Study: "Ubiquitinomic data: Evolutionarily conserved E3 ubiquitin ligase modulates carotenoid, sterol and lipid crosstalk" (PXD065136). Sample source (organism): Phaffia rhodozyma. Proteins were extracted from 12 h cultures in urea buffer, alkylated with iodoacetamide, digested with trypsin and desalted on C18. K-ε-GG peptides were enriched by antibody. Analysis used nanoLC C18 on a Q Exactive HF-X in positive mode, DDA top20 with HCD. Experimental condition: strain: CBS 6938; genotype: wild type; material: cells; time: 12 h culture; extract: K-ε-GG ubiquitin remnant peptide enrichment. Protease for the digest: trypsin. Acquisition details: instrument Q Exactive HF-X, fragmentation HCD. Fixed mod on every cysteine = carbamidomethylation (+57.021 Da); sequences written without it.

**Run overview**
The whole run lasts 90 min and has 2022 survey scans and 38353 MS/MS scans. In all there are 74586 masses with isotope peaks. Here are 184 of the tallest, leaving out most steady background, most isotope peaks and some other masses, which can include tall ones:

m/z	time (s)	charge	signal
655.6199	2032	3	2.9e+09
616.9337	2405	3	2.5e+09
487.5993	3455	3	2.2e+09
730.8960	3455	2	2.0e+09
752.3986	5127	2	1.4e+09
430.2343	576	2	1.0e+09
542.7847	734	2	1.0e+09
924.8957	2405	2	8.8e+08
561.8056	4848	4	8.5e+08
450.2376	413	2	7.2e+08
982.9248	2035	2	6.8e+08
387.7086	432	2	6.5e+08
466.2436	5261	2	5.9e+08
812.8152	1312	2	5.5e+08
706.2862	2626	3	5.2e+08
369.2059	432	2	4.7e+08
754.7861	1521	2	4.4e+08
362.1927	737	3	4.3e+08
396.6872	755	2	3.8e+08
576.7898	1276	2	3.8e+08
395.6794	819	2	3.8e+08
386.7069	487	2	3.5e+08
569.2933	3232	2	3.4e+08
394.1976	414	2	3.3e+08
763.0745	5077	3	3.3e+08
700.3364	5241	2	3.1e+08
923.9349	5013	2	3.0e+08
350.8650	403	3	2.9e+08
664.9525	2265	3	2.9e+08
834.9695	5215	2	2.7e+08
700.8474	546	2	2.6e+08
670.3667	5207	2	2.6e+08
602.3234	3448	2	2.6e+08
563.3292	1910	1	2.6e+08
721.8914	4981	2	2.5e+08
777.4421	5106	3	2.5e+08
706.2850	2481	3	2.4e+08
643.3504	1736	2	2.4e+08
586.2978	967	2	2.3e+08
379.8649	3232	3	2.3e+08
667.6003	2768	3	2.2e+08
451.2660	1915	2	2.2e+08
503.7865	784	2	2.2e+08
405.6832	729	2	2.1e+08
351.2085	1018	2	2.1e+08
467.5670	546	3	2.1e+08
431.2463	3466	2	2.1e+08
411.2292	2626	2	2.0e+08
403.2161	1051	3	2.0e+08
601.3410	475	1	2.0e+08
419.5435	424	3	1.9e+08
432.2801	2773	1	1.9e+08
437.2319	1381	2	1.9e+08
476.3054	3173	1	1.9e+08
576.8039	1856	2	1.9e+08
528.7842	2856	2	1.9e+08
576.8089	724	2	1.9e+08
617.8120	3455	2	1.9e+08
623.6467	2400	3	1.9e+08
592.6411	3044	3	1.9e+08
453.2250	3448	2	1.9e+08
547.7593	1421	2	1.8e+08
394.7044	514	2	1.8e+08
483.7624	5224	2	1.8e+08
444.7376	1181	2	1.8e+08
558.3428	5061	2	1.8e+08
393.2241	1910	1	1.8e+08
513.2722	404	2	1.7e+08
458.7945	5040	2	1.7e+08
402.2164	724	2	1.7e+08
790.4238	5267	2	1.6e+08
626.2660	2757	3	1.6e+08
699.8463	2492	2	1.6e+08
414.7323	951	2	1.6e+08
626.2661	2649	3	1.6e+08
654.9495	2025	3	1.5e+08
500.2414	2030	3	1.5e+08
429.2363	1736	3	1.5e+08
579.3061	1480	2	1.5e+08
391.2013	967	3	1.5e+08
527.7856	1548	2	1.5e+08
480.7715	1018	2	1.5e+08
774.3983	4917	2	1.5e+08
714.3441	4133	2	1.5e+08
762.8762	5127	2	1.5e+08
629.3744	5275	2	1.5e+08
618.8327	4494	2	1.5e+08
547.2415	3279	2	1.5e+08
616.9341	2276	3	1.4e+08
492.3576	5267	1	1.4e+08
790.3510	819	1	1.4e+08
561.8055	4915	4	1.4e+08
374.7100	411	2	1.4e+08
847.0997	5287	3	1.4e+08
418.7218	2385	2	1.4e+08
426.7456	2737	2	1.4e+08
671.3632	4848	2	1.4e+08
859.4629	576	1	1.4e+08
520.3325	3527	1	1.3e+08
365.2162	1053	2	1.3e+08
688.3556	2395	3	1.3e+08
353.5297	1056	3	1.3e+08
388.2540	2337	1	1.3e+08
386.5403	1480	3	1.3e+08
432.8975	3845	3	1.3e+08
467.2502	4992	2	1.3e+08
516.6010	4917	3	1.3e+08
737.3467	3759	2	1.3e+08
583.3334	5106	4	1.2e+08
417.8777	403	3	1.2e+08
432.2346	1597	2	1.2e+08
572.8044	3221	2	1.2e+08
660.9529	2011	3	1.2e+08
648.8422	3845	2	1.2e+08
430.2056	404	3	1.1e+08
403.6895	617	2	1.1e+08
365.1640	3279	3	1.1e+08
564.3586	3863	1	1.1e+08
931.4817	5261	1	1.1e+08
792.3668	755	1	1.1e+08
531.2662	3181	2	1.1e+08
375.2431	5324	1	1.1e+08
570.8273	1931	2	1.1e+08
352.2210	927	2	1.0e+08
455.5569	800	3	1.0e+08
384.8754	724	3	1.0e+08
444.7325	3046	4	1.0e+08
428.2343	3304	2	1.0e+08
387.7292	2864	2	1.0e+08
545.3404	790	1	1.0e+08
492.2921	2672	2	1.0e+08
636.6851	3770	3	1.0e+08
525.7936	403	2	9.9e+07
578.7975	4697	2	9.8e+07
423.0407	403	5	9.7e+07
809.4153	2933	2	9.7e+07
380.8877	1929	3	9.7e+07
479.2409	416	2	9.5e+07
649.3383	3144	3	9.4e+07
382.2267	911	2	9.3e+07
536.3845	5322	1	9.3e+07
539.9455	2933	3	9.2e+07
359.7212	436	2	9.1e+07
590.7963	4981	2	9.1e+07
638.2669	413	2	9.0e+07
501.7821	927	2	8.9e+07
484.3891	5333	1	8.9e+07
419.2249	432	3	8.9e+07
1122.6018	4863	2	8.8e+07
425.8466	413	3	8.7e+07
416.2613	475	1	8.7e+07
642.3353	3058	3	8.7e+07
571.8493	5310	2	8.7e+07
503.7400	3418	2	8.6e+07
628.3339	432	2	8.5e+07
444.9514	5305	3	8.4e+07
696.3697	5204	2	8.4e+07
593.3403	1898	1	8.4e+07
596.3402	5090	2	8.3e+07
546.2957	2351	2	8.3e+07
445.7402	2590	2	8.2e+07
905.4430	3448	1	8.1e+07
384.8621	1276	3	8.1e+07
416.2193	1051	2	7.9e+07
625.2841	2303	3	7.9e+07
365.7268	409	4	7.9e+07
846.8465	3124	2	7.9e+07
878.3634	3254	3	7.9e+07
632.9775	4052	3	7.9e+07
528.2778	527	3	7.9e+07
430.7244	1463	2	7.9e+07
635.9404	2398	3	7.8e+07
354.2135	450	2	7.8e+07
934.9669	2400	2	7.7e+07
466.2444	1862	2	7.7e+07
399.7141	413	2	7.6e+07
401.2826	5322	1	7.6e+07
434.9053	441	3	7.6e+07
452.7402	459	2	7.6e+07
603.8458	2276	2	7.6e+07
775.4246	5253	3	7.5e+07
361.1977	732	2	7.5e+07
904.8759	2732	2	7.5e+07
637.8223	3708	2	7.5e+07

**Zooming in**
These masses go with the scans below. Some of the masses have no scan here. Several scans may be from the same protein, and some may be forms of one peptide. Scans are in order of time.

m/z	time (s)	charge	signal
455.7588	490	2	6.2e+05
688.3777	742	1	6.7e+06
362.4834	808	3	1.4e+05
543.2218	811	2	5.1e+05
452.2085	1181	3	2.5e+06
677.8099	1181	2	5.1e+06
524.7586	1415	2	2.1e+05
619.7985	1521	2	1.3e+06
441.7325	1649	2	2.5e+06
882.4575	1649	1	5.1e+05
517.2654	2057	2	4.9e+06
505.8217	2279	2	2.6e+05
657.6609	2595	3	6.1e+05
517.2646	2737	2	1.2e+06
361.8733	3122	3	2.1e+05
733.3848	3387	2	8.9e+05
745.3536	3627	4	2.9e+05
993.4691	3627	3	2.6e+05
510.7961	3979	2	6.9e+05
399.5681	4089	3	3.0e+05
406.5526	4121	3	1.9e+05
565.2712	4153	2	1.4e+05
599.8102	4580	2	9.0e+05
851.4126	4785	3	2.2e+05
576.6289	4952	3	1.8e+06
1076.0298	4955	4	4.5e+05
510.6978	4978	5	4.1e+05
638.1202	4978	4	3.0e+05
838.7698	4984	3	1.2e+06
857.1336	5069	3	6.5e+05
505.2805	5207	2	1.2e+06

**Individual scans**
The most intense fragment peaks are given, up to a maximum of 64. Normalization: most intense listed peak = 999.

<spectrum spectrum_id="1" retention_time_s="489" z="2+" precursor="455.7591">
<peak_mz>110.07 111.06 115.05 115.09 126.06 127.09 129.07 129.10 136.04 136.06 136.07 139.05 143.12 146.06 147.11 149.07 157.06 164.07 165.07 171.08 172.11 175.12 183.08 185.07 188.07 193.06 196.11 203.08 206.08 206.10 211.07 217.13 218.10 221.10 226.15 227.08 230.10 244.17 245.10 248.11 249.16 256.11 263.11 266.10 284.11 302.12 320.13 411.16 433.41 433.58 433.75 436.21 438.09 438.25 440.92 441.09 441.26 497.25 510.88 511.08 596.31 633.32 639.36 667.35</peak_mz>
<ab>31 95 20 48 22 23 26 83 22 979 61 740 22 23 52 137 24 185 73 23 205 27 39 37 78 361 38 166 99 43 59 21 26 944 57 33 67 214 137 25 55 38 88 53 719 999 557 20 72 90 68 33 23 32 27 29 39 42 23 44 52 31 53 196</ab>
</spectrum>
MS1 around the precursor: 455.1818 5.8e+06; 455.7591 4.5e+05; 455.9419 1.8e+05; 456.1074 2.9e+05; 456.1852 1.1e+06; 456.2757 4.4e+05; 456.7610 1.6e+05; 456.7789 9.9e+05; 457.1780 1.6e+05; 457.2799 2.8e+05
Explained peaks: 147.11 (y1 +K); 244.17 (y2 +P); 497.25 (b4); 596.31 (b5 +V); 667.35 (b6 +A); 129.10 (y1-H2O); 226.15 (y2-H2O); 639.36 (a6)
Call: NRPEVAPK
Match probability: 0.90
Close rivals: none found
Protein: Trehalose 6-phosphate phosphatase (A0A0F7SS07, Phaffia rhodozyma)

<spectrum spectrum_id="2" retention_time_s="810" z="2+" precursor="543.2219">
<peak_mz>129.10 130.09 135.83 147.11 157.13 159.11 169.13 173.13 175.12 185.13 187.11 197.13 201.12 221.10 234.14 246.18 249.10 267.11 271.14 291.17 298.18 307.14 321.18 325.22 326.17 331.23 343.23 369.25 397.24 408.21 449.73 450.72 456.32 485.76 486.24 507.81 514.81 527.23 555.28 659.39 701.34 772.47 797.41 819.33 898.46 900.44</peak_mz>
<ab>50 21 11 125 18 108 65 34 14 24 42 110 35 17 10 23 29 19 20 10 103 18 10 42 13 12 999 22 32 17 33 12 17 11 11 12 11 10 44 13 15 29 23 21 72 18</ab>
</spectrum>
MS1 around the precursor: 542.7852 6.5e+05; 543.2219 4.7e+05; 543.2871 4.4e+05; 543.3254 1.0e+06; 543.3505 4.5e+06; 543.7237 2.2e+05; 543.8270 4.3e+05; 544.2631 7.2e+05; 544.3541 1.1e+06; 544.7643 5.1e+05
Explained peaks: 147.11 (y1 +K); 307.14 (y2 +C); 527.23 (y4 +GY); 819.33 (y6 +YE); 267.11 (b2 +EH); 129.10 (y1-H2O); 130.09 (y1-NH3); 249.10 (b2-H2O)
Call: EHYEGYCK
Match probability: 0.90
Close rivals: none found
Protein: Trehalose 6-phosphate phosphatase (A0A0F7SS07, Phaffia rhodozyma)

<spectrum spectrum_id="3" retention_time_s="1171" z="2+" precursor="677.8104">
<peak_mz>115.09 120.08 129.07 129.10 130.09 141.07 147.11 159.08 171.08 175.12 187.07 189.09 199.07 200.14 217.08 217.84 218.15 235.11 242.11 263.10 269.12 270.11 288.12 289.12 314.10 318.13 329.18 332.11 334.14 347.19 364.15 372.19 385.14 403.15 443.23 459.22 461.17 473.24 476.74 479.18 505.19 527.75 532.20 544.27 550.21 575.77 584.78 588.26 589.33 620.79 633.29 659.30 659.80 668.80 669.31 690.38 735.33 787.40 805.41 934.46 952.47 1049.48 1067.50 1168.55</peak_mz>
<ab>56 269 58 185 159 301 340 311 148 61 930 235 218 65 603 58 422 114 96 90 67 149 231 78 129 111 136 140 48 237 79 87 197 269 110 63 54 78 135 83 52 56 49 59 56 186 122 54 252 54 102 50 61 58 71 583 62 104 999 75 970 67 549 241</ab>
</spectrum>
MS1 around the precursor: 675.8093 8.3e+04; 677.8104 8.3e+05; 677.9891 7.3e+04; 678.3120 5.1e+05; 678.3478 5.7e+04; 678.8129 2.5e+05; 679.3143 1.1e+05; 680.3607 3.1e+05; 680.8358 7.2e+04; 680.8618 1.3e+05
Explained peaks: 147.11 (y1 +K); 218.15 (y2 +A); 347.19 (y3 +E); 589.33 (y4 +K(+114.04)); 690.38 (y5 +T); 805.41 (y6 +D); 952.47 (y7 +F); 476.74 (y7(2+)); 1067.50 (y8 +D); 1168.55 (y9 +T); 584.78 (y9(2+)); 187.07 (b2 +AD); 288.12 (b3 +T); 403.15 (b4 +D); 550.21 (b5 +F); 129.10 (y1-H2O); 130.09 (y1-NH3); 200.14 (y2-H2O); 329.18 (y3-H2O); 787.40 (y6-H2O); 934.46 (y7-H2O); 1049.48 (y8-H2O); 575.77 (y9-H2O(2+)); 633.29 (y10-H2O(2+)); 270.11 (b3-H2O); 385.14 (b4-H2O); 532.20 (b5-H2O); 159.08 (a2); 668.80 (p-H2O(2+)); 189.09 (internal DT-CO); 199.07 (internal DT-H2O); 217.08 (internal DT); 235.11 (internal DF-CO); 263.10 (internal DF); 314.10 (internal DTD-H2O); 332.11 (internal DTD); 364.15 (internal TDF); 372.19 (internal K(+114.04)E); 443.23 (internal K(+114.04)EA); 459.22 (internal DTK(+114.04)); 473.24 (internal TK(+114.04)E); 479.18 (internal DTDF); 544.27 (internal TK(+114.04)EA); 588.26 (internal DTK(+114.04)E); 120.08 (Imm-F); 669.31 (p-H2O(2+) isotope)
Call: ADTDFDTK(+114.04)EAK
Match probability: 0.99
Close rivals: none found
Protein: Mfs general substrate transporter (A0A0F7ST73, Phaffia rhodozyma)

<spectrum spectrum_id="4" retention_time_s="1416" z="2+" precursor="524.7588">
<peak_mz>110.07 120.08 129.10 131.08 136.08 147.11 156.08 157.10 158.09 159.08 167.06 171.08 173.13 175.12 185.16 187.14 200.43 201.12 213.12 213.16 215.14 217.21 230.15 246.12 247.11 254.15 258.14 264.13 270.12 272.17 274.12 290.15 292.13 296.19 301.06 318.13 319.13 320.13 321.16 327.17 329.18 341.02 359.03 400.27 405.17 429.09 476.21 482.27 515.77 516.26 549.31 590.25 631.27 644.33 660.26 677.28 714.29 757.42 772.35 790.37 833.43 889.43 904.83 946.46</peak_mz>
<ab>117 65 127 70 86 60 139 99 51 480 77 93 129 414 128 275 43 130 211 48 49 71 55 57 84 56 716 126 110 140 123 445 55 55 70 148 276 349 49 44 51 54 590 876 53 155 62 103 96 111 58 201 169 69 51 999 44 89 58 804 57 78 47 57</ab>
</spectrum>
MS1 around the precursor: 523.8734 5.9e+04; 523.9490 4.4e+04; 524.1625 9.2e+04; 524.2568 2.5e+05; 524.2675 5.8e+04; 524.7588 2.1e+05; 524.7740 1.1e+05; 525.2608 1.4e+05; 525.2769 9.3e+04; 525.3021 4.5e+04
Explained peaks: 175.12 (y1 +R); 290.15 (y2 +D); 405.17 (y3 +D); 476.21 (y4 +A); 590.25 (y5 +N); 677.28 (y6 +S); 790.37 (y7 +L); 889.43 (y8 +V); 946.46 (y9 +G); 159.08 (b2 +TG); 258.14 (b3 +V); 158.09 (y1-NH3); 660.26 (y6-NH3); 772.35 (y7-H2O); 131.08 (a2); 230.15 (a3); 129.10 (internal GV-CO); 157.10 (internal GV); 173.13 (internal LS-CO); 185.16 (internal VL-CO); 201.12 (internal LS); 213.16 (internal VL)
Call: TGVLSNADDR selected as M+1
Match probability: 0.99
Close rivals: none found
Protein: Predicted hydrolase (HAD superfamily) (A0A0F7SVT8, Phaffia rhodozyma)

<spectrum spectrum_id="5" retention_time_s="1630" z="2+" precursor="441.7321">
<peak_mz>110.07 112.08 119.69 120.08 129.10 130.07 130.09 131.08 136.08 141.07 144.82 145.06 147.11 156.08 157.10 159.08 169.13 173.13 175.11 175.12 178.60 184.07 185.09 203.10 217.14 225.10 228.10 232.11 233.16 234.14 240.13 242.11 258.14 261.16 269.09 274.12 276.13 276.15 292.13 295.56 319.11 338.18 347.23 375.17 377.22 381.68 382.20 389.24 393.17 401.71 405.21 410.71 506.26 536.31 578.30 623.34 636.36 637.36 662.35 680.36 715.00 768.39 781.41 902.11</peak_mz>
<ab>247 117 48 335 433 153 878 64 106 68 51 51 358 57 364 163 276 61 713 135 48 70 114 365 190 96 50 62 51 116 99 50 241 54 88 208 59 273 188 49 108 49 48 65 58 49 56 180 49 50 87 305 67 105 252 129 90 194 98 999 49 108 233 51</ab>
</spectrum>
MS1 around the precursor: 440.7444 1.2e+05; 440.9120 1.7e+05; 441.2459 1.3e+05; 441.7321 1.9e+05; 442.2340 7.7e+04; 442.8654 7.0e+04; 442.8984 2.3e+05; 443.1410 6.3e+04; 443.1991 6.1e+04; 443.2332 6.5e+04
Explained peaks: 147.11 (y1 +K); 276.15 (y2 +E); 389.24 (y3 +I); 536.31 (y4 +F); 623.34 (y5 +S); 680.36 (y6 +G); 781.41 (y7 +T); 203.10 (b2 +TT); 129.10 (y1-H2O); 130.09 (y1-NH3); 258.14 (y2-H2O); 662.35 (y6-H2O); 382.20 (y7-H2O(2+)); 185.09 (b2-H2O); 242.11 (b3-H2O); 175.11 (a2); 131.08 (internal TG-CO); 141.07 (internal TG-H2O); 145.06 (internal GS); 159.08 (internal TG); 233.16 (internal FI-CO); 261.16 (internal FI); 274.12 (internal GSF-H2O); 292.13 (internal GSF); 393.17 (internal TGSF); 405.21 (internal GSFI); 120.08 (Imm-F)
Call: TTGSFIEK
Match probability: 0.99
Close rivals: none found
Protein: Trehalose 6-phosphate phosphatase (A0A0F7SS07, Phaffia rhodozyma)

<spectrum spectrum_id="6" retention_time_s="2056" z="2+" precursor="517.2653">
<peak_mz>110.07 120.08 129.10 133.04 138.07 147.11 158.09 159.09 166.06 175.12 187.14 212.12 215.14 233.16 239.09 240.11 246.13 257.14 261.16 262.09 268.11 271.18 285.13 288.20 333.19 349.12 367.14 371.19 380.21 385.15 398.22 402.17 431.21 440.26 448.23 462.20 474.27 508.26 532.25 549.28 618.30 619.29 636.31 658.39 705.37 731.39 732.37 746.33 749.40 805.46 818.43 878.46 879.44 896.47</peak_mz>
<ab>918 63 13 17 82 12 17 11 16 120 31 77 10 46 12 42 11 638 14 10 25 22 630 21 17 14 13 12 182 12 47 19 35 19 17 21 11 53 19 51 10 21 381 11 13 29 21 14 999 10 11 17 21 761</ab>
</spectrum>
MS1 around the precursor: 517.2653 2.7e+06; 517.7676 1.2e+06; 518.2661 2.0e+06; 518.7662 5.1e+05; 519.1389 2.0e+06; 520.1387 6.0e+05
Explained peaks: 175.12 (y1 +R); 288.20 (y2 +I); 448.23 (y3 +C); 549.28 (y4 +T); 636.31 (y5 +S); 749.40 (y6 +I); 896.47 (y7 +F); 285.13 (b2 +HF); 398.22 (b3 +I); 746.33 (b6 +STC); 158.09 (y1-NH3); 271.18 (y2-NH3); 431.21 (y3-NH3); 532.25 (y4-NH3); 618.30 (y5-H2O); 619.29 (y5-NH3); 731.39 (y6-H2O); 732.37 (y6-NH3); 878.46 (y7-H2O); 879.44 (y7-NH3); 380.21 (b3-H2O); 257.14 (a2); 508.26 (p-H2O(2+)); 233.16 (internal FI-CO); 261.16 (internal FI); 262.09 (internal TC); 349.12 (internal STC); 462.20 (internal ISTC); 110.07 (Imm-H); 120.08 (Imm-F); 133.04 (Imm-C(cam))
Call: HFISTCIR
Match probability: 0.99
Close rivals: none found
Protein: Trehalose 6-phosphate phosphatase (A0A0F7SS07, Phaffia rhodozyma)

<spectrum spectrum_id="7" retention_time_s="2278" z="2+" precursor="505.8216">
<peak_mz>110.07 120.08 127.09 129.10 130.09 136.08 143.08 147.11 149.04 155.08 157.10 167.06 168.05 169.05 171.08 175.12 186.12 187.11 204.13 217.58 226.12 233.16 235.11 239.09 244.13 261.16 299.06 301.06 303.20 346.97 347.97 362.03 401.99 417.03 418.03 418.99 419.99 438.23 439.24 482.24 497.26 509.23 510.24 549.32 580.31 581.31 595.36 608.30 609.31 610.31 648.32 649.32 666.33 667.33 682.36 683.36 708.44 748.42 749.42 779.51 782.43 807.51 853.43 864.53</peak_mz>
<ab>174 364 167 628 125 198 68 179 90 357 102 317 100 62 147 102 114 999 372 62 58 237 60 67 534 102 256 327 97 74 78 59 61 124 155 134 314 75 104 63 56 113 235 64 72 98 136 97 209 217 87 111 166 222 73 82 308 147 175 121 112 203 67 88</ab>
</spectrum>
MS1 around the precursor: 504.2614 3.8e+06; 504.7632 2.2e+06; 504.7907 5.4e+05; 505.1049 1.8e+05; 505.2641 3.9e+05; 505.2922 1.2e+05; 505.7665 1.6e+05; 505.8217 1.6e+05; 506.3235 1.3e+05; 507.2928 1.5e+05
Explained peaks: 147.11 (y1 +K); 204.13 (y2 +G); 303.20 (y3 +V); 595.36 (b5); 708.44 (b6 +L); 807.51 (b7 +V); 864.53 (b8 +G); 129.10 (y1-H2O); 130.09 (y1-NH3); 186.12 (y2-H2O); 187.11 (y2-NH3); 779.51 (a7)
Call: RPIEVLVGK
Match probability: 0.98
Close rivals: none found
Protein: Trehalose 6-phosphate phosphatase (A0A0F7SS07, Phaffia rhodozyma)

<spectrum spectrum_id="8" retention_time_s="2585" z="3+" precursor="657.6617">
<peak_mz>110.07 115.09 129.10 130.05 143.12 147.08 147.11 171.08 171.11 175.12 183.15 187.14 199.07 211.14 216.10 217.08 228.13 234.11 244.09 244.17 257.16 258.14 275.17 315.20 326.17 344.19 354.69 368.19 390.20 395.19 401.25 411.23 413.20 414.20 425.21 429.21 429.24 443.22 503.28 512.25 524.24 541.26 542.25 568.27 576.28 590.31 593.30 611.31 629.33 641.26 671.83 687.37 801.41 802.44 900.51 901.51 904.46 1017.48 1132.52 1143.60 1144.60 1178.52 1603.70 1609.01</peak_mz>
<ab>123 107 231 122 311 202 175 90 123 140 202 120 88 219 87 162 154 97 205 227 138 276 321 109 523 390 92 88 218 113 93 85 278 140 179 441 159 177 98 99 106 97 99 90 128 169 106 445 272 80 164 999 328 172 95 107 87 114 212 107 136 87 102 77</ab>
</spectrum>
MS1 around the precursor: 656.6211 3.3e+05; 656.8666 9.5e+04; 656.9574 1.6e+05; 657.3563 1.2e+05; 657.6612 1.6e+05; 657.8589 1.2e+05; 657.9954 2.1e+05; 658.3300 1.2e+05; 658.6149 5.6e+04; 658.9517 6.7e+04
Explained peaks: 147.11 (y1 +K); 275.17 (y2 +Q); 390.20 (y3 +D); 503.28 (y4 +L); 590.31 (y5 +S); 687.37 (y6 +P); 344.19 (y6(2+)); 801.41 (y7 +N); 1017.48 (y9 +SE); 1132.52 (y10 +D); 671.83 (y12(2+) +PL); 443.22 (b3 +EAK(+114.04)); 629.33 (b5 +SV); 129.10 (y1-H2O); 257.16 (y2-H2O); 258.14 (y2-NH3); 425.21 (b3-H2O); 512.25 (b4-H2O); 611.31 (b5-H2O); 354.69 (b6-H2O(2+)); 411.23 (b7-H2O(2+)); 183.15 (internal PL-CO); 199.07 (internal SE-H2O); 211.14 (internal PL); 216.10 (internal EN-CO); 217.08 (internal SE); 244.09 (internal EN); 326.17 (internal PLD); 413.20 (internal PLDS); 429.24 (internal K(+114.04)SV); 541.26 (internal PSLDQ); 542.25 (internal PLDSE)
Call: EAK(+114.04)SVPLDSENPSLDQK
Match probability: 0.99
Close rivals: none found
Protein: Mfs general substrate transporter (A0A0F7ST73, Phaffia rhodozyma)
Probable second peptide in the scan: AVGGEVGASSALAPK [z=2] - 171.11 (b2); 228.13 (b3); 244.17 (y2); 315.20 (y3); 414.20 (b5); 900.51 (y10); 1143.60 (y13)

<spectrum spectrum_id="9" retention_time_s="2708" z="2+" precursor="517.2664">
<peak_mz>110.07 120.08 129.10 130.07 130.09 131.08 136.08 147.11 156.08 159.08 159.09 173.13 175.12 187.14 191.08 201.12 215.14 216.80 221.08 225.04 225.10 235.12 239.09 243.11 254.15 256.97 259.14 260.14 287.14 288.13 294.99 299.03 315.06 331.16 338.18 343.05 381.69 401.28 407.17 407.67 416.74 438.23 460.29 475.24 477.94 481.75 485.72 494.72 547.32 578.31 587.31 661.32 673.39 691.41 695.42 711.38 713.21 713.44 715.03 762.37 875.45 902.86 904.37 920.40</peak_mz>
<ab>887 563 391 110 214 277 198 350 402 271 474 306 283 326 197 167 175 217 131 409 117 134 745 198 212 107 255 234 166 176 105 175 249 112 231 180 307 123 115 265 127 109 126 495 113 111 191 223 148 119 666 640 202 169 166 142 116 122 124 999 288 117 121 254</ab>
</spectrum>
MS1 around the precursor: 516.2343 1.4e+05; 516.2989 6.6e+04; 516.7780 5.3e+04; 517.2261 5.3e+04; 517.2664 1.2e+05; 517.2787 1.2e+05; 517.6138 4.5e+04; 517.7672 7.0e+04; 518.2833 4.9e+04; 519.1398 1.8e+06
Explained peaks: 175.12 (y1 +R); 338.18 (y2 +Y); 475.24 (y3 +H); 661.32 (y4 +W); 331.16 (y4(2+)); 762.37 (y5 +T); 381.69 (y5(2+)); 875.45 (y6 +I); 438.23 (y6(2+)); 481.75 (y7(2+) +S); 159.08 (b2 +AS); 254.15 (b3-H2O); 131.08 (a2); 110.07 (Imm-H); 136.08 (Imm-Y); 159.09 (Imm-W)
Call: ASITWHYR
Match probability: 0.99
Close rivals: none found
Protein: Trehalose 6-phosphate phosphatase (A0A0F7SS07, Phaffia rhodozyma)

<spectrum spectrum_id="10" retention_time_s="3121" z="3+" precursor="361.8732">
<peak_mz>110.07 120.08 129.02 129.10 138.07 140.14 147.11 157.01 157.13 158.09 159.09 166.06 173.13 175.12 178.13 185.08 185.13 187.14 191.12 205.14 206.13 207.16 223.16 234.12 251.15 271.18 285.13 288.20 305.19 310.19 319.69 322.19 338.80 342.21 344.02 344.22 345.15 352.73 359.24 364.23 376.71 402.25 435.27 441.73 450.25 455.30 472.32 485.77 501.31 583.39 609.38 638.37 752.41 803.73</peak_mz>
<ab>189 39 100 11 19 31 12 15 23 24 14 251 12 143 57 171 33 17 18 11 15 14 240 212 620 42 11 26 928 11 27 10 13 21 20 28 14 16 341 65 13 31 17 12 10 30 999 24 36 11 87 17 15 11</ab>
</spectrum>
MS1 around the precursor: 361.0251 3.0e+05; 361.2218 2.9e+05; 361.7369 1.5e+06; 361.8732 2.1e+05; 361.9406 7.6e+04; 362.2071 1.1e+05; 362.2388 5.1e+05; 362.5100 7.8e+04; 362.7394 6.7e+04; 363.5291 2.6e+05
Explained peaks: 175.12 (y1 +R); 402.25 (y3 +LN); 501.31 (y4 +V); 638.37 (y5 +H); 319.69 (y5(2+)); 752.41 (y6 +N); 376.71 (y6(2+)); 450.25 (y7(2+) +F); 485.77 (y8(2+) +A); 185.13 (b2 +LA); 158.09 (y1-NH3); 441.73 (y7-NH3(2+)); 157.13 (a2); 110.07 (Imm-H); 120.08 (Imm-F)
Call: LAFNHVLNR
Match probability: 0.75
Close rivals: LAFNHVNLR - 0.10
The peaks leave doubt about the order of one residue pair.
Protein: UspA (A0A0F7ST98, Phaffia rhodozyma), if the peptide is right

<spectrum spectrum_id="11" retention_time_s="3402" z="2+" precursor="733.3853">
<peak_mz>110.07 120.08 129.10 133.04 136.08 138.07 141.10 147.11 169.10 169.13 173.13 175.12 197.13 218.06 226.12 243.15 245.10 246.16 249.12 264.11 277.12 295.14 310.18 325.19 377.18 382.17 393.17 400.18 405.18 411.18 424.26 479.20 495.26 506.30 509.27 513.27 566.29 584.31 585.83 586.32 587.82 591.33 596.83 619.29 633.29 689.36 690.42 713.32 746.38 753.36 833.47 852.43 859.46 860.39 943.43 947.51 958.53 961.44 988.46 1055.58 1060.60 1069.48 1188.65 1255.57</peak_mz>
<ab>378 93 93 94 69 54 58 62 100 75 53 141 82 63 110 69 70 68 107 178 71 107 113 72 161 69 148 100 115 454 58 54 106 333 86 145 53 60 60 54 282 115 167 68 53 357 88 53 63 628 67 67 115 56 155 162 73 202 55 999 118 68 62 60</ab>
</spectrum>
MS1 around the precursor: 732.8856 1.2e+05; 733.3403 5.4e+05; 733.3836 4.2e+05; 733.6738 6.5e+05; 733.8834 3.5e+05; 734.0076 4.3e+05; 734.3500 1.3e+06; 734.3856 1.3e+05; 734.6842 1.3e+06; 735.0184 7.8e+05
Explained peaks: 175.12 (y1 +R); 633.29 (y5); 746.38 (y6 +I); 859.46 (y7 +L); 958.53 (y8 +V); 1055.58 (y9 +P); 596.83 (y10(2+) +H); 411.18 (b3 +SWH); 833.47 (b7); 587.82 (y10-H2O(2+)); 393.17 (b3-H2O); 110.07 (Imm-H)
Call: SWHPVLISNQER
Match probability: 0.90
Close rivals: none found
Protein: Uncharacterized conserved protein (A0A0F7SEH2, Phaffia rhodozyma)

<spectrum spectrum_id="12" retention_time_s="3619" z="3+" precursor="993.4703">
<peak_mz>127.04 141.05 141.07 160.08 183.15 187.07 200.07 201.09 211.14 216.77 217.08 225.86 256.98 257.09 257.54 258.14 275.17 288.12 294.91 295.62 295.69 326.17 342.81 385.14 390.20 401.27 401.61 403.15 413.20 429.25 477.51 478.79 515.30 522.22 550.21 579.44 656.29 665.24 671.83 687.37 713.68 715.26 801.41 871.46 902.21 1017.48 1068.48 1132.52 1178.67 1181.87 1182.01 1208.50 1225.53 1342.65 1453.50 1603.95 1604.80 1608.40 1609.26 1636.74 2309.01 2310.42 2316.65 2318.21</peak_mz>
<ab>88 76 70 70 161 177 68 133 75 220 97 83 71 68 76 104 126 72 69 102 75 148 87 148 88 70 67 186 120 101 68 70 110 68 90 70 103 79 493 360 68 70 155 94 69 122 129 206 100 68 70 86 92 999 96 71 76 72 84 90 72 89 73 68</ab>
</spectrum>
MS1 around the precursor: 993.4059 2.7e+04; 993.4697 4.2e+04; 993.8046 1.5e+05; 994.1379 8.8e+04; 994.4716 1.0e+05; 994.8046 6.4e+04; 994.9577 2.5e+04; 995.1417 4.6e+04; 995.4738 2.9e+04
Compared with scan 8, the neutral mass is about 1007.43 Da heavier. Shared peaks include scan 8's y2, y3, y6, y7, y9, y10 and y12(2+). Moved by the same mass: that scan's b5 to 1636.74 (b13 here).
Explained peaks: 275.17 (y2 +QK); 390.20 (y3 +D); 687.37 (y6 +PSL); 801.41 (y7 +N); 1017.48 (y9 +SE); 1132.52 (y10 +D); 1342.65 (y12 +PL); 671.83 (y12(2+)); 187.07 (b2 +AD); 288.12 (b3 +T); 403.15 (b4 +D); 550.21 (b5 +F); 665.24 (b6 +D); 1208.50 (b10); 1636.74 (b13 +K(+114.04)SV); 258.14 (y2-NH3); 385.14 (b4-H2O); 522.22 (a5); 183.15 (internal PL-CO); 201.09 (internal EA); 211.14 (internal PL); 217.08 (internal DT); 326.17 (internal PLD); 413.20 (internal PLDS); 429.25 (internal K(+114.04)SV); 656.29 (internal PLDSEN)
Call: ADTDFDTK(+114.04)EAK(+114.04)SVPLDSENPSLDQK
Match probability: 0.85
Close rivals: none found
Protein: Mfs general substrate transporter (A0A0F7ST73, Phaffia rhodozyma)

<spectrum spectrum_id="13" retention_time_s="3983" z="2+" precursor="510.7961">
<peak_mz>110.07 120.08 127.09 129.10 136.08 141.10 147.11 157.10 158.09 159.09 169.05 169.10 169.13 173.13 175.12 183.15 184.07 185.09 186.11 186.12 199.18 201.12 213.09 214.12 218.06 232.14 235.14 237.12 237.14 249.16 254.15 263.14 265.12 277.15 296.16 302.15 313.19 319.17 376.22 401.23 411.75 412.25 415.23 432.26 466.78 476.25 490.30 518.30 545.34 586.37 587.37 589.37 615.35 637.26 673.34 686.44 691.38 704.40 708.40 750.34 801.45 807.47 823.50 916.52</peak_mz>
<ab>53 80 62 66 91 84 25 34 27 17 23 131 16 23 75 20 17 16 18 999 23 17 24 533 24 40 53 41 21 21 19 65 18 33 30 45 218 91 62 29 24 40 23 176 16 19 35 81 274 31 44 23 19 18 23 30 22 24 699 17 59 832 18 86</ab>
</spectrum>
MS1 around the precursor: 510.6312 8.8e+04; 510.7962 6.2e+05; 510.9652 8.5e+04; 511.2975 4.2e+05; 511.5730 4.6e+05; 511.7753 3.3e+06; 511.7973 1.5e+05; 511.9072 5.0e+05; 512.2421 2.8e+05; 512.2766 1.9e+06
Explained peaks: 175.12 (y1 +R); 232.14 (y2 +G); 319.17 (y3 +S); 432.26 (y4 +I); 545.34 (y5 +L); 708.40 (y6 +Y); 807.47 (y7 +V); 214.12 (b2 +NV); 313.19 (b3 +V); 476.25 (b4 +Y); 158.09 (y1-NH3); 302.15 (y3-NH3); 415.23 (y4-NH3); 691.38 (y6-NH3); 296.16 (b3-NH3); 186.12 (a2); 173.13 (internal IS-CO); 201.12 (internal IS); 235.14 (internal VY-CO); 249.16 (internal YL-CO); 263.14 (internal VY); 277.15 (internal YL); 376.22 (internal VYL); 136.08 (Imm-Y)
Call: NVVYLISGR
Match probability: 0.99
Close rivals: none found
Protein: Trehalose 6-phosphate phosphatase (A0A0F7SS07, Phaffia rhodozyma)

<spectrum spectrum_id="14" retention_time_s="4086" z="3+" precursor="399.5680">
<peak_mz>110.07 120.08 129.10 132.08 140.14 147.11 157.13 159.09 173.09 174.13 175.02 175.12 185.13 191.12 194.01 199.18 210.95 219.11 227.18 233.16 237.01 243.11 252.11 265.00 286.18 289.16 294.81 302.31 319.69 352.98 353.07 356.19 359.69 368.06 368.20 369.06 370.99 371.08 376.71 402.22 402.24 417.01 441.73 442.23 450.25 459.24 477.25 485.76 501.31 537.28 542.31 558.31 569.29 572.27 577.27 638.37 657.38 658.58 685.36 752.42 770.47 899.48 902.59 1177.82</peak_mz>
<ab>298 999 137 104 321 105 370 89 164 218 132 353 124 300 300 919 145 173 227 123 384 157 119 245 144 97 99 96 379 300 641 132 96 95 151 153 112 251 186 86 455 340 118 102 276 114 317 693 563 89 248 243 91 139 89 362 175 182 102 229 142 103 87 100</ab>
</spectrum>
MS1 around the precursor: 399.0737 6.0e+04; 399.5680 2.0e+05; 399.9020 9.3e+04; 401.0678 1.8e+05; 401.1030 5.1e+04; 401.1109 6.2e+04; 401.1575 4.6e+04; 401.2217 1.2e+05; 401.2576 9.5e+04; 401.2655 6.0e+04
Explained peaks: 175.12 (y1 +R); 289.16 (y2 +N); 402.24 (y3 +L); 501.31 (y4 +V); 638.37 (y5 +H); 319.69 (y5(2+)); 752.42 (y6 +N); 376.71 (y6(2+)); 899.48 (y7 +F); 450.25 (y7(2+)); 485.76 (y8(2+) +A); 542.31 (y9(2+) +L); 227.18 (b2 +LL); 368.20 (y6-NH3(2+)); 441.73 (y7-NH3(2+)); 477.25 (y8-NH3(2+)); 199.18 (a2); 157.13 (internal LA-CO); 185.13 (internal LA); 191.12 (internal AF-CO); 219.11 (internal AF); 252.11 (internal NH); 110.07 (Imm-H); 120.08 (Imm-F)
Call: LLAFNHVLNR
Match probability: 0.99
Close rivals: none found
Protein: UspA (A0A0F7ST98, Phaffia rhodozyma)

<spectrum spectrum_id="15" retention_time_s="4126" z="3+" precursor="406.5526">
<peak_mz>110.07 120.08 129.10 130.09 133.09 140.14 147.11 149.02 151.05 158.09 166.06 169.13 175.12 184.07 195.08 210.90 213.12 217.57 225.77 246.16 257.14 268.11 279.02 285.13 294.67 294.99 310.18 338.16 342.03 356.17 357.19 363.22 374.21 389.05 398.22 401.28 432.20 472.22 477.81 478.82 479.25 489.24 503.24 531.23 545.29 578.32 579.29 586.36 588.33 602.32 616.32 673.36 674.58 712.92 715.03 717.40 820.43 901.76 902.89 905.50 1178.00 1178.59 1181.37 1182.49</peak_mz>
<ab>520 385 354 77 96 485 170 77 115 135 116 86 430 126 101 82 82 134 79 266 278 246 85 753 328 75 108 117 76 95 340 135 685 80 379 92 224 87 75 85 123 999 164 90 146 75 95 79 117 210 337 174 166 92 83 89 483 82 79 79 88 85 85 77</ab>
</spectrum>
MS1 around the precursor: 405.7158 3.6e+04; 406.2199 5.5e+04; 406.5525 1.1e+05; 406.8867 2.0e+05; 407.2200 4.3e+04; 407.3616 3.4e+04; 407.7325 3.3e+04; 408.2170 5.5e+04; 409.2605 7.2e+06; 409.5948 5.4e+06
Explained peaks: 175.12 (y1 +R); 246.16 (y2 +A); 374.21 (y3 +Q); 489.24 (y4 +D); 602.32 (y5 +I); 673.36 (y6 +A); 820.43 (y7 +F); 479.25 (y8(2+) +H); 398.22 (b3 +IFH); 545.29 (b4 +F); 616.32 (b5 +A); 158.09 (y1-NH3); 357.19 (y3-NH3); 472.22 (y4-NH3); 588.33 (a5); 257.14 (internal FH-CO); 285.13 (internal FH); 356.17 (internal HFA); 432.20 (internal FHF); 503.24 (internal FHFA); 110.07 (Imm-H); 120.08 (Imm-F)
Call: IFHFAIDQAR
Match probability: 0.99
Close rivals: none found
Protein: Predicted hydrolase (HAD superfamily) (A0A0F7SVT8, Phaffia rhodozyma)

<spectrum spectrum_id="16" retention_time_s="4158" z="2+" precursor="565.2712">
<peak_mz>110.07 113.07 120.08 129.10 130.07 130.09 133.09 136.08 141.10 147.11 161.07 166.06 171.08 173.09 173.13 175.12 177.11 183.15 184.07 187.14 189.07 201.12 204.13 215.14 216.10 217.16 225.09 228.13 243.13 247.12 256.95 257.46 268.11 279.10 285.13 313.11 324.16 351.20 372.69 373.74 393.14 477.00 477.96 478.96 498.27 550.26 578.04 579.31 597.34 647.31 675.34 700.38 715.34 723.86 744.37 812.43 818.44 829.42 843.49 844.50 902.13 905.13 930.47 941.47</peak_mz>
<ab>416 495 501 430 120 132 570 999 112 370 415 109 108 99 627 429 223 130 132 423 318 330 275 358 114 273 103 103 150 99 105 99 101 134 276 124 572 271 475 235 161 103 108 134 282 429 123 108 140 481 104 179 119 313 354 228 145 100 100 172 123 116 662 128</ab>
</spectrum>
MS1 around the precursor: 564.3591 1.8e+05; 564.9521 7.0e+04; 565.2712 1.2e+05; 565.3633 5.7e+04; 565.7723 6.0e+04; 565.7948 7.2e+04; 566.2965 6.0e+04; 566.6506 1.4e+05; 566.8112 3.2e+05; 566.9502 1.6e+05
Explained peaks: 147.11 (y1 +K); 204.13 (y2 +G); 351.20 (y3 +F); 498.27 (y4 +F); 597.34 (y5 +V); 812.43 (y7 +SQ); 941.47 (y8 +E); 189.07 (b2 +GM); 129.10 (y1-H2O); 130.09 (y1-NH3); 161.07 (a2); 120.08 (Imm-F)
Call: GMESQVFFGK
Match probability: 0.99
Close rivals: none found
Protein: Uncharacterized conserved protein (A0A0F7SEH2, Phaffia rhodozyma)

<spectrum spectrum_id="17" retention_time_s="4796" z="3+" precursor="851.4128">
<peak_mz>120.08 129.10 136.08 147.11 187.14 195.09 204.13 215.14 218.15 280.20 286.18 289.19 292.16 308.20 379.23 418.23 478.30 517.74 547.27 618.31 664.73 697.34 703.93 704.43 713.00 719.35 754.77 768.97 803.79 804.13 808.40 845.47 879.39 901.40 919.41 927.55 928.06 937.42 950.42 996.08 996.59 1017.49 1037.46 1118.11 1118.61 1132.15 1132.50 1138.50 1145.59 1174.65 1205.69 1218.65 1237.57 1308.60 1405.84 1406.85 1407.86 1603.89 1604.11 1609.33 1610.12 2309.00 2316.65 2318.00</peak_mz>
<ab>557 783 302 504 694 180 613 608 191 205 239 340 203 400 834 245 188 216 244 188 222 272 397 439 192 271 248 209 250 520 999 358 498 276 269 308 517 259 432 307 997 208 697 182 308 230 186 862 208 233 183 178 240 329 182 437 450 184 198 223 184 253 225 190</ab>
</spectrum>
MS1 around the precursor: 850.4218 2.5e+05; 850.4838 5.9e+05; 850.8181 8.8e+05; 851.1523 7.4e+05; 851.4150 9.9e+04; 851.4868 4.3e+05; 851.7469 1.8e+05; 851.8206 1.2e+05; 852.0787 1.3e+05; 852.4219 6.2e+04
Explained peaks: 147.11 (y1 +K); 218.15 (y2 +A); 289.19 (y3 +A); 418.23 (y4 +E); 618.31 (y6 +AE); 719.35 (y7 +T); 879.39 (y8 +C); 950.42 (y9 +A); 1037.46 (y10 +S); 1138.50 (y11 +T); 1237.57 (y12 +V); 1308.60 (y13 +A); 808.40 (y16(2+) +PPI); 215.14 (b2 +TI); 286.18 (b3 +A); 547.27 (b6 +SSS); 937.42 (b10); 129.10 (y1-H2O); 919.41 (b10-H2O); 187.14 (a2); 308.20 (internal PPI); 379.23 (internal APPI); 478.30 (internal PPIAV)
Call: TIASSSSTMAPPIAVTSACTAEEAAK
Match probability: 0.99
Close rivals: none found
Protein: Trehalose 6-phosphate phosphatase (A0A0F7SS07, Phaffia rhodozyma)

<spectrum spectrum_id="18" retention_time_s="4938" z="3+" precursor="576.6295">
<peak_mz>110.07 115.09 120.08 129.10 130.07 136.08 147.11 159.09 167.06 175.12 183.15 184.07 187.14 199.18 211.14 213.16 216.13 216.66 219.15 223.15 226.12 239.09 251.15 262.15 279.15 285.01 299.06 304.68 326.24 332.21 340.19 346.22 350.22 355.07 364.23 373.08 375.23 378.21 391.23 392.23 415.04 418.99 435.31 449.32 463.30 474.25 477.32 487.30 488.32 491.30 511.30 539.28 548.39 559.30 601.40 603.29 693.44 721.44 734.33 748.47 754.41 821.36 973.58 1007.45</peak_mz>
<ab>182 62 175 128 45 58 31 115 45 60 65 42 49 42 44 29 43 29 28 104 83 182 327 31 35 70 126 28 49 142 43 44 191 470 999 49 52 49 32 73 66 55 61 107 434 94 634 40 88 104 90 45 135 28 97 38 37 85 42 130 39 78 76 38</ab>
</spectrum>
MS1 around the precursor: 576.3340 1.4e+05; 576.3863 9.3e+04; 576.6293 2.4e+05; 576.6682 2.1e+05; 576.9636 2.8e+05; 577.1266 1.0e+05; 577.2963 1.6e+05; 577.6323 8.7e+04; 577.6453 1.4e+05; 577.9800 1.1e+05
Explained peaks: 175.12 (y1 +R); 474.25 (y4 +PAM); 603.29 (y5 +E); 734.33 (y6 +M); 821.36 (y7 +S); 1007.45 (y8 +W); 511.30 (b5); 304.68 (b6(2+) +P); 721.44 (b7 +L); 693.44 (a7); 159.09 (Imm-W)
Call: TRPGVPLWSMEPAMR
Match probability: 0.90
Close rivals: none found
Protein: Tbc1 domain family protein (A0A0F7SVG8, Phaffia rhodozyma)
Probable second peptide in the scan: SKPIEAQPQFLLLSR [z=3] - 216.13 (b2); 262.15 (y2); 375.23 (y3); 488.32 (y4); 601.40 (y5); 748.47 (y6); 754.41 (b7); 973.58 (y8)

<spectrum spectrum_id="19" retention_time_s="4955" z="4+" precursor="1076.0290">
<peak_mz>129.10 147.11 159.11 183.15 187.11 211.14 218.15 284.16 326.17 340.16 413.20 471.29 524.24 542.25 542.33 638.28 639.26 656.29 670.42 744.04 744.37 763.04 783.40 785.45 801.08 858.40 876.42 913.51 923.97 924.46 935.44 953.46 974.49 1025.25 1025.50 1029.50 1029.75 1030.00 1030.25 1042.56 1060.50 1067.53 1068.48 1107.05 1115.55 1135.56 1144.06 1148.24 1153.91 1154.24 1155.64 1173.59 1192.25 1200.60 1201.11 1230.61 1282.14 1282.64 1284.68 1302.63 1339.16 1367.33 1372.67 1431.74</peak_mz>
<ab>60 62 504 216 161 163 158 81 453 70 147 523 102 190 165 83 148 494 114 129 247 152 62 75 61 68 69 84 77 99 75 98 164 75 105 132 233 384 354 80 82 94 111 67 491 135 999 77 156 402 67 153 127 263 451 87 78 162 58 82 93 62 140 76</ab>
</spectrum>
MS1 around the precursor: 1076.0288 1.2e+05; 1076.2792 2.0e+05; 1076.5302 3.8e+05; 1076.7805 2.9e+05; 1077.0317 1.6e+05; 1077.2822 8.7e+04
Explained peaks: 147.11 (y1 +K); 218.15 (y2 +A); 159.11 (y3(2+) +V); 471.29 (y5 +PG); 542.33 (y6 +A); 670.42 (y7 +K); 785.45 (y8 +D); 913.51 (y9 +Q); 1042.56 (y10 +E); 1155.64 (y11 +L); 1284.68 (y12 +E); 1431.74 (y13 +F); 923.97 (y17(2+)); 974.49 (y18(2+) +T); 1115.55 (y21(2+) +PGQ); 744.04 (y21(3+)); 1144.06 (y22(2+) +G); 763.04 (y22(3+)); 1200.60 (y23(2+) +L); 1282.14 (y24(2+) +Y); 1339.16 (y25(2+) +N); 1153.91 (y31(3+)); 187.11 (b2 +SV); 284.16 (b3 +P); 129.10 (y1-H2O); 1029.50 (y19-H2O(2+)); 1030.00 (y19-NH3(2+)); 1107.05 (y21-NH3(2+)); 1135.56 (y22-NH3(2+)); 183.15 (internal PL-CO); 211.14 (internal PL); 326.17 (internal PLD); 340.16 (internal GPGQ); 413.20 (internal PLDS); 542.25 (internal PLDSE); 656.29 (internal PLDSEN); 783.40 (internal PSLDQK(+114.04)); 744.37 (y21(3+) isotope); 924.46 (y17(2+) isotope); 1154.24 (y31(3+) isotope); 1201.11 (y23(2+) isotope); 1282.64 (y24(2+) isotope)
Call: SVPLDSENPSLDQK(+114.04)NYLGPGQTAENTFELEQDKAPGVAK
Match probability: 0.99
Close rivals: none found
Protein: Mfs general substrate transporter (A0A0F7ST73, Phaffia rhodozyma)

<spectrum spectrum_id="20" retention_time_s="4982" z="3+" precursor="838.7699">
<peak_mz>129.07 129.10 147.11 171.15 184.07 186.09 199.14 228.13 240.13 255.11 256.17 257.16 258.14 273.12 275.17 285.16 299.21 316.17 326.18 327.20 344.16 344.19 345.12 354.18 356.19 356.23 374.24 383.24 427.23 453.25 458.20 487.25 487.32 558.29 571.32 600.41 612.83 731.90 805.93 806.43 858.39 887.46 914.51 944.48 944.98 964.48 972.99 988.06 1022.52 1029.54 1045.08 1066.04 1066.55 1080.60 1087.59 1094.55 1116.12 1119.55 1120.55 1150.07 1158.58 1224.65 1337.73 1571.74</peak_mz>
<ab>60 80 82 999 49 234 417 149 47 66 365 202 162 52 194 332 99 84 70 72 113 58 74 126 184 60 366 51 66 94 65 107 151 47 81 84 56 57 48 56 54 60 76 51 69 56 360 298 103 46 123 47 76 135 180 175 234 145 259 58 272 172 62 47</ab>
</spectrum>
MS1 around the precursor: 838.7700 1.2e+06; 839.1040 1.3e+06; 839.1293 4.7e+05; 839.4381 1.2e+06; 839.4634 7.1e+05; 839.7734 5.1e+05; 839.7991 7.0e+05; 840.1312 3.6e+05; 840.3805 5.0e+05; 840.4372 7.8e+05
Explained peaks: 147.11 (y1 +K); 275.17 (y2 +Q); 374.24 (y3 +V); 487.32 (y4 +I); 600.41 (y5 +L); 1087.59 (y10); 1224.65 (y11 +H); 612.83 (y11(2+)); 1337.73 (y12 +L); 805.93 (y14(2+) +CL); 887.46 (y15(2+) +Y); 944.48 (y16(2+) +N); 972.99 (y17(2+) +G); 1022.52 (y18(2+) +V); 1066.04 (y19(2+) +S); 1094.55 (y20(2+) +G); 1158.58 (y22(2+) +GA); 199.14 (b2 +VV); 256.17 (b3 +G); 327.20 (b4 +A); 129.10 (y1-H2O); 257.16 (y2-H2O); 258.14 (y2-NH3); 356.23 (y3-H2O); 964.48 (y17-NH3(2+)); 1150.07 (y22-NH3(2+)); 453.25 (b6-H2O); 171.15 (a2); 299.21 (a4); 129.07 (internal GA); 186.09 (internal GAG); 228.13 (internal VQ); 273.12 (internal GAGS); 285.16 (internal VGAG); 806.43 (y14(2+) isotope); 944.98 (y16(2+) isotope); 1066.55 (y19(2+) isotope)
Call: VVGAGSVGNYCLLHGGCNVLIVQK
Match probability: 0.99
Close rivals: none found
Protein: UspA (A0A0F7ST98, Phaffia rhodozyma)

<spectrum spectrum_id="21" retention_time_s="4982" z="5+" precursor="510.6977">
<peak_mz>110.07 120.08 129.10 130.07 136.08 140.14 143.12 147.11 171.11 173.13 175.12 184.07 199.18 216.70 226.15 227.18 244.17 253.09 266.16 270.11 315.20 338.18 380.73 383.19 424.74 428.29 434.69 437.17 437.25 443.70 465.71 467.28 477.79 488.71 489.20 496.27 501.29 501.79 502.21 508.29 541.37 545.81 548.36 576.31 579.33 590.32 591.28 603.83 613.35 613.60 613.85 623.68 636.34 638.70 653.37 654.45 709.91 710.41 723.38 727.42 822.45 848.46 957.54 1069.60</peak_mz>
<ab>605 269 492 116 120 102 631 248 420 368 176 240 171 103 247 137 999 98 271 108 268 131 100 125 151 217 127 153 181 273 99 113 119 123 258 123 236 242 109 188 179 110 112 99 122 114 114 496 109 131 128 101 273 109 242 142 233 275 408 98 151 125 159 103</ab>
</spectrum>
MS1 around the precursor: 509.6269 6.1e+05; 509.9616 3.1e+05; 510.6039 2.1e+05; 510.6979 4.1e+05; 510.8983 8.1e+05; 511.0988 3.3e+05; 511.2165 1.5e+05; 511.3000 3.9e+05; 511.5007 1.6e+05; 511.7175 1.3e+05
Explained peaks: 147.11 (y1 +K); 244.17 (y2 +P); 315.20 (y3 +A); 428.29 (y4 +L); 541.37 (y5 +L); 654.45 (y6 +L); 477.79 (y8(2+) +YH); 1069.60 (y9 +D); 603.83 (y10(2+) +H); 653.37 (y11(2+) +V); 709.91 (y12(2+) +I); 957.54 (y17(2+)); 638.70 (y17(3+)); 171.11 (b2 +VA); 508.29 (b5 +SIH); 129.10 (y1-H2O); 226.15 (y2-H2O); 143.12 (a2); 199.18 (internal LI-CO); 227.18 (internal LI); 253.09 (internal HD); 266.16 (internal HK); 270.11 (internal PGD); 338.18 (internal SIH); 383.19 (internal PGDL); 496.27 (internal PGDLI); 110.07 (Imm-H); 136.08 (Imm-Y); 710.41 (y12(2+) isotope)
Call: VASIHKPGDLIIVHDYHLLLAPK
Match probability: 0.98
Close rivals: none found
Protein: Trehalose 6-phosphate phosphatase (A0A0F7SS07, Phaffia rhodozyma)

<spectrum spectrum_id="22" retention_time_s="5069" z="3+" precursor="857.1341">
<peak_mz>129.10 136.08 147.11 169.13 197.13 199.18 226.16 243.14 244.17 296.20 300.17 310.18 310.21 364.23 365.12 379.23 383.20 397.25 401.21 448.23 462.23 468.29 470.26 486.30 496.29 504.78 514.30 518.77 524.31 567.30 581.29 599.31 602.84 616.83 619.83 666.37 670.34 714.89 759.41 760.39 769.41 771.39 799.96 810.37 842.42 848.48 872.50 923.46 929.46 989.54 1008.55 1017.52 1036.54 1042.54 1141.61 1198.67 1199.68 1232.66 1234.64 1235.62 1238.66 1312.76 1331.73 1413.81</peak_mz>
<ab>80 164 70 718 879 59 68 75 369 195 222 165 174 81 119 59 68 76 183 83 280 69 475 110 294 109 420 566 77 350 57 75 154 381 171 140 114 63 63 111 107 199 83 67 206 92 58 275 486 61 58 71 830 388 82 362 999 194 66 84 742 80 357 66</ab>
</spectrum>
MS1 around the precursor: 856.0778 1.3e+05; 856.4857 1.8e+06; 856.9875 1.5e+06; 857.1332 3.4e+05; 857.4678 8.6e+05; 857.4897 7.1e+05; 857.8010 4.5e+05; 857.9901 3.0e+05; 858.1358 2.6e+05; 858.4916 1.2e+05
Explained peaks: 147.11 (y1 +K); 244.17 (y2 +P); 470.26 (y4 +PE); 599.31 (y5 +E); 670.34 (y6 +A); 771.39 (y7 +T); 842.42 (y8 +A); 929.46 (y9 +S); 1042.54 (y10 +L); 1141.61 (y11 +V); 1238.66 (y12 +P); 619.83 (y12(2+)); 364.23 (b3 +LIH); 760.39 (b6 +VCH); 923.46 (b7 +Y); 462.23 (b7(2+)); 1036.54 (b8 +L); 518.77 (b8(2+)); 567.30 (b9(2+) +P); 1232.66 (b10 +V); 616.83 (b10(2+)); 1331.73 (b11 +V); 666.37 (b11(2+)); 714.89 (b12(2+) +P); 129.10 (y1-H2O); 226.16 (y2-H2O); 581.29 (y5-H2O); 199.18 (a2); 1008.55 (a8); 169.13 (internal PV-CO); 197.13 (internal PV); 296.20 (internal PVV); 310.21 (internal LPV); 397.25 (internal PVLS); 136.08 (Imm-Y)
Call: LIHVCHYLPVVPVLSATAEPEPK
Match probability: 0.99
Close rivals: none found
Protein: Trehalose 6-phosphate phosphatase (A0A0F7SS07, Phaffia rhodozyma)

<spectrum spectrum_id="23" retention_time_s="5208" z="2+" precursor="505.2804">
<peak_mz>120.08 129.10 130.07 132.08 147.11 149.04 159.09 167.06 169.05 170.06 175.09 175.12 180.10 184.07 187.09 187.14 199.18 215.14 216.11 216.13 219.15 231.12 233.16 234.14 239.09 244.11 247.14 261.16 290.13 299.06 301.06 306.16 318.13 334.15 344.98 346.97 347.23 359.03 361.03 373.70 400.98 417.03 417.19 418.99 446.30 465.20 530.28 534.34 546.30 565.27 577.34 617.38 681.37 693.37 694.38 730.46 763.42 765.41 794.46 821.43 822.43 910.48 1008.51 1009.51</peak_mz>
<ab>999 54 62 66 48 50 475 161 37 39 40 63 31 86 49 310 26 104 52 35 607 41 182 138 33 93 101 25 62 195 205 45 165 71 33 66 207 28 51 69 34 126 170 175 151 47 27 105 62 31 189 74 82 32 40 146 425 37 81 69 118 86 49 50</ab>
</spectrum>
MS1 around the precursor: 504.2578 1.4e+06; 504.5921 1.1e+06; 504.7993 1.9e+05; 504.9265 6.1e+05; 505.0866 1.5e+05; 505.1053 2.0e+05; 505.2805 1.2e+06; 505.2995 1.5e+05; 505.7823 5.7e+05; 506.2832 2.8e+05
Explained peaks: 147.11 (y1 +K); 234.14 (y2 +S); 347.23 (y3 +L); 446.30 (y4 +V); 577.34 (y5 +M); 763.42 (y6 +W); 910.48 (y7 +F); 247.14 (b2 +VF); 129.10 (y1-H2O); 216.13 (y2-H2O); 215.14 (y4-NH3(2+)); 373.70 (y6-NH3(2+)); 219.15 (a2); 231.12 (internal MV); 290.13 (internal WM-CO); 306.16 (internal FW-CO); 318.13 (internal WM); 334.15 (internal FW); 417.19 (internal WMV); 465.20 (internal FWM); 530.28 (internal WMVL); 120.08 (Imm-F); 159.09 (Imm-W)
Call: VFWMVLSK
Match probability: 0.99
Close rivals: none found
Protein: MutM, fpg (A0A0F7SW64, Phaffia rhodozyma)

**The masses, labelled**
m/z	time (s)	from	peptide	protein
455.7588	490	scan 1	NRPEVAPK	Trehalose 6-phosphate phosphatase (A0A0F7SS07)
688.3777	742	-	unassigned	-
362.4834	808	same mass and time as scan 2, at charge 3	EHYEGYCK	Trehalose 6-phosphate phosphatase (A0A0F7SS07)
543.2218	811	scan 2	EHYEGYCK	Trehalose 6-phosphate phosphatase (A0A0F7SS07)
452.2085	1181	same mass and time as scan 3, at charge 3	ADTDFDTK(+114.04)EAK	Mfs general substrate transporter (A0A0F7ST73)
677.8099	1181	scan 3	ADTDFDTK(+114.04)EAK	Mfs general substrate transporter (A0A0F7ST73)
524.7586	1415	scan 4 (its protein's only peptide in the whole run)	TGVLSNADDR selected as M+1	Predicted hydrolase (HAD superfamily) (A0A0F7SVT8) (rests on one peptide)
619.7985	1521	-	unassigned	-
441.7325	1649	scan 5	TTGSFIEK	Trehalose 6-phosphate phosphatase (A0A0F7SS07)
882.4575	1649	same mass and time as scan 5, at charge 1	TTGSFIEK	Trehalose 6-phosphate phosphatase (A0A0F7SS07)
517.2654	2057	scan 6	HFISTCIR	Trehalose 6-phosphate phosphatase (A0A0F7SS07)
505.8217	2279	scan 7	RPIEVLVGK	Trehalose 6-phosphate phosphatase (A0A0F7SS07)
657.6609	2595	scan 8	EAK(+114.04)SVPLDSENPSLDQK	Mfs general substrate transporter (A0A0F7ST73)
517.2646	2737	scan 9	ASITWHYR	Trehalose 6-phosphate phosphatase (A0A0F7SS07)
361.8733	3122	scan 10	LAFNHVLNR (uncertain)	UspA (A0A0F7ST98), if the peptide is right
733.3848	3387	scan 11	SWHPVLISNQER	Uncharacterized conserved protein (A0A0F7SEH2)
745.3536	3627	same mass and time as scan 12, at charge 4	ADTDFDTK(+114.04)EAK(+114.04)SVPLDSENPSLDQK	Mfs general substrate transporter (A0A0F7ST73)
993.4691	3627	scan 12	ADTDFDTK(+114.04)EAK(+114.04)SVPLDSENPSLDQK	Mfs general substrate transporter (A0A0F7ST73)
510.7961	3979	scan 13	NVVYLISGR	Trehalose 6-phosphate phosphatase (A0A0F7SS07)
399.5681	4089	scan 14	LLAFNHVLNR	UspA (A0A0F7ST98)
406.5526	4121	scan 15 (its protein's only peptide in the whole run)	IFHFAIDQAR	Predicted hydrolase (HAD superfamily) (A0A0F7SVT8) (rests on one peptide)
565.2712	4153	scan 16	GMESQVFFGK	Uncharacterized conserved protein (A0A0F7SEH2)
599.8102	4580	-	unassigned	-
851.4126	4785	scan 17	TIASSSSTMAPPIAVTSACTAEEAAK	Trehalose 6-phosphate phosphatase (A0A0F7SS07)
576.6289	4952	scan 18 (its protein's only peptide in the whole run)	TRPGVPLWSMEPAMR	Tbc1 domain family protein (A0A0F7SVG8) (rests on one peptide)
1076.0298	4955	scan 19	SVPLDSENPSLDQK(+114.04)NYLGPGQTAENTFELEQDKAPGVAK	Mfs general substrate transporter (A0A0F7ST73)
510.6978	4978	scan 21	VASIHKPGDLIIVHDYHLLLAPK	Trehalose 6-phosphate phosphatase (A0A0F7SS07)
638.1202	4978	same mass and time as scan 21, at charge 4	VASIHKPGDLIIVHDYHLLLAPK	Trehalose 6-phosphate phosphatase (A0A0F7SS07)
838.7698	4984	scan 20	VVGAGSVGNYCLLHGGCNVLIVQK	UspA (A0A0F7ST98)
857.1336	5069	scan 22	LIHVCHYLPVVPVLSATAEPEPK	Trehalose 6-phosphate phosphatase (A0A0F7SS07)
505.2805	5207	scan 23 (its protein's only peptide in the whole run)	VFWMVLSK	MutM, fpg (A0A0F7SW64) (rests on one peptide)

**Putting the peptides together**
- Scans 1, 2, 5, 6, 7, 9, 13, 17, 21 and 22: 10 peptides of Trehalose 6-phosphate phosphatase (A0A0F7SS07, Phaffia rhodozyma). These scans cover residues 44-66, 209-216, 256-278, 332-339, 376-383, 657-665, 724-731, 734-741, 767-775 and 822-847 of its 893 residues.
- Scans 3, 8, 12 and 19: 4 peptides of Mfs general substrate transporter (A0A0F7ST73, Phaffia rhodozyma). These scans cover residues 20-69 of its 649 residues.
- Scans 4 and 15: 2 peptides of Predicted hydrolase (HAD superfamily) (A0A0F7SVT8, Phaffia rhodozyma). These scans cover residues 136-145 and 178-187 of its 308 residues.
- Scans 11 and 16: 2 peptides of Uncharacterized conserved protein (A0A0F7SEH2, Phaffia rhodozyma). These scans cover residues 11-22 and 458-467 of its 491 residues.
- Scans 14 and 20: 2 peptides of UspA (A0A0F7ST98, Phaffia rhodozyma). These scans cover residues 111-120 and 253-276 of its 276 residues. Scan 10 may belong here too.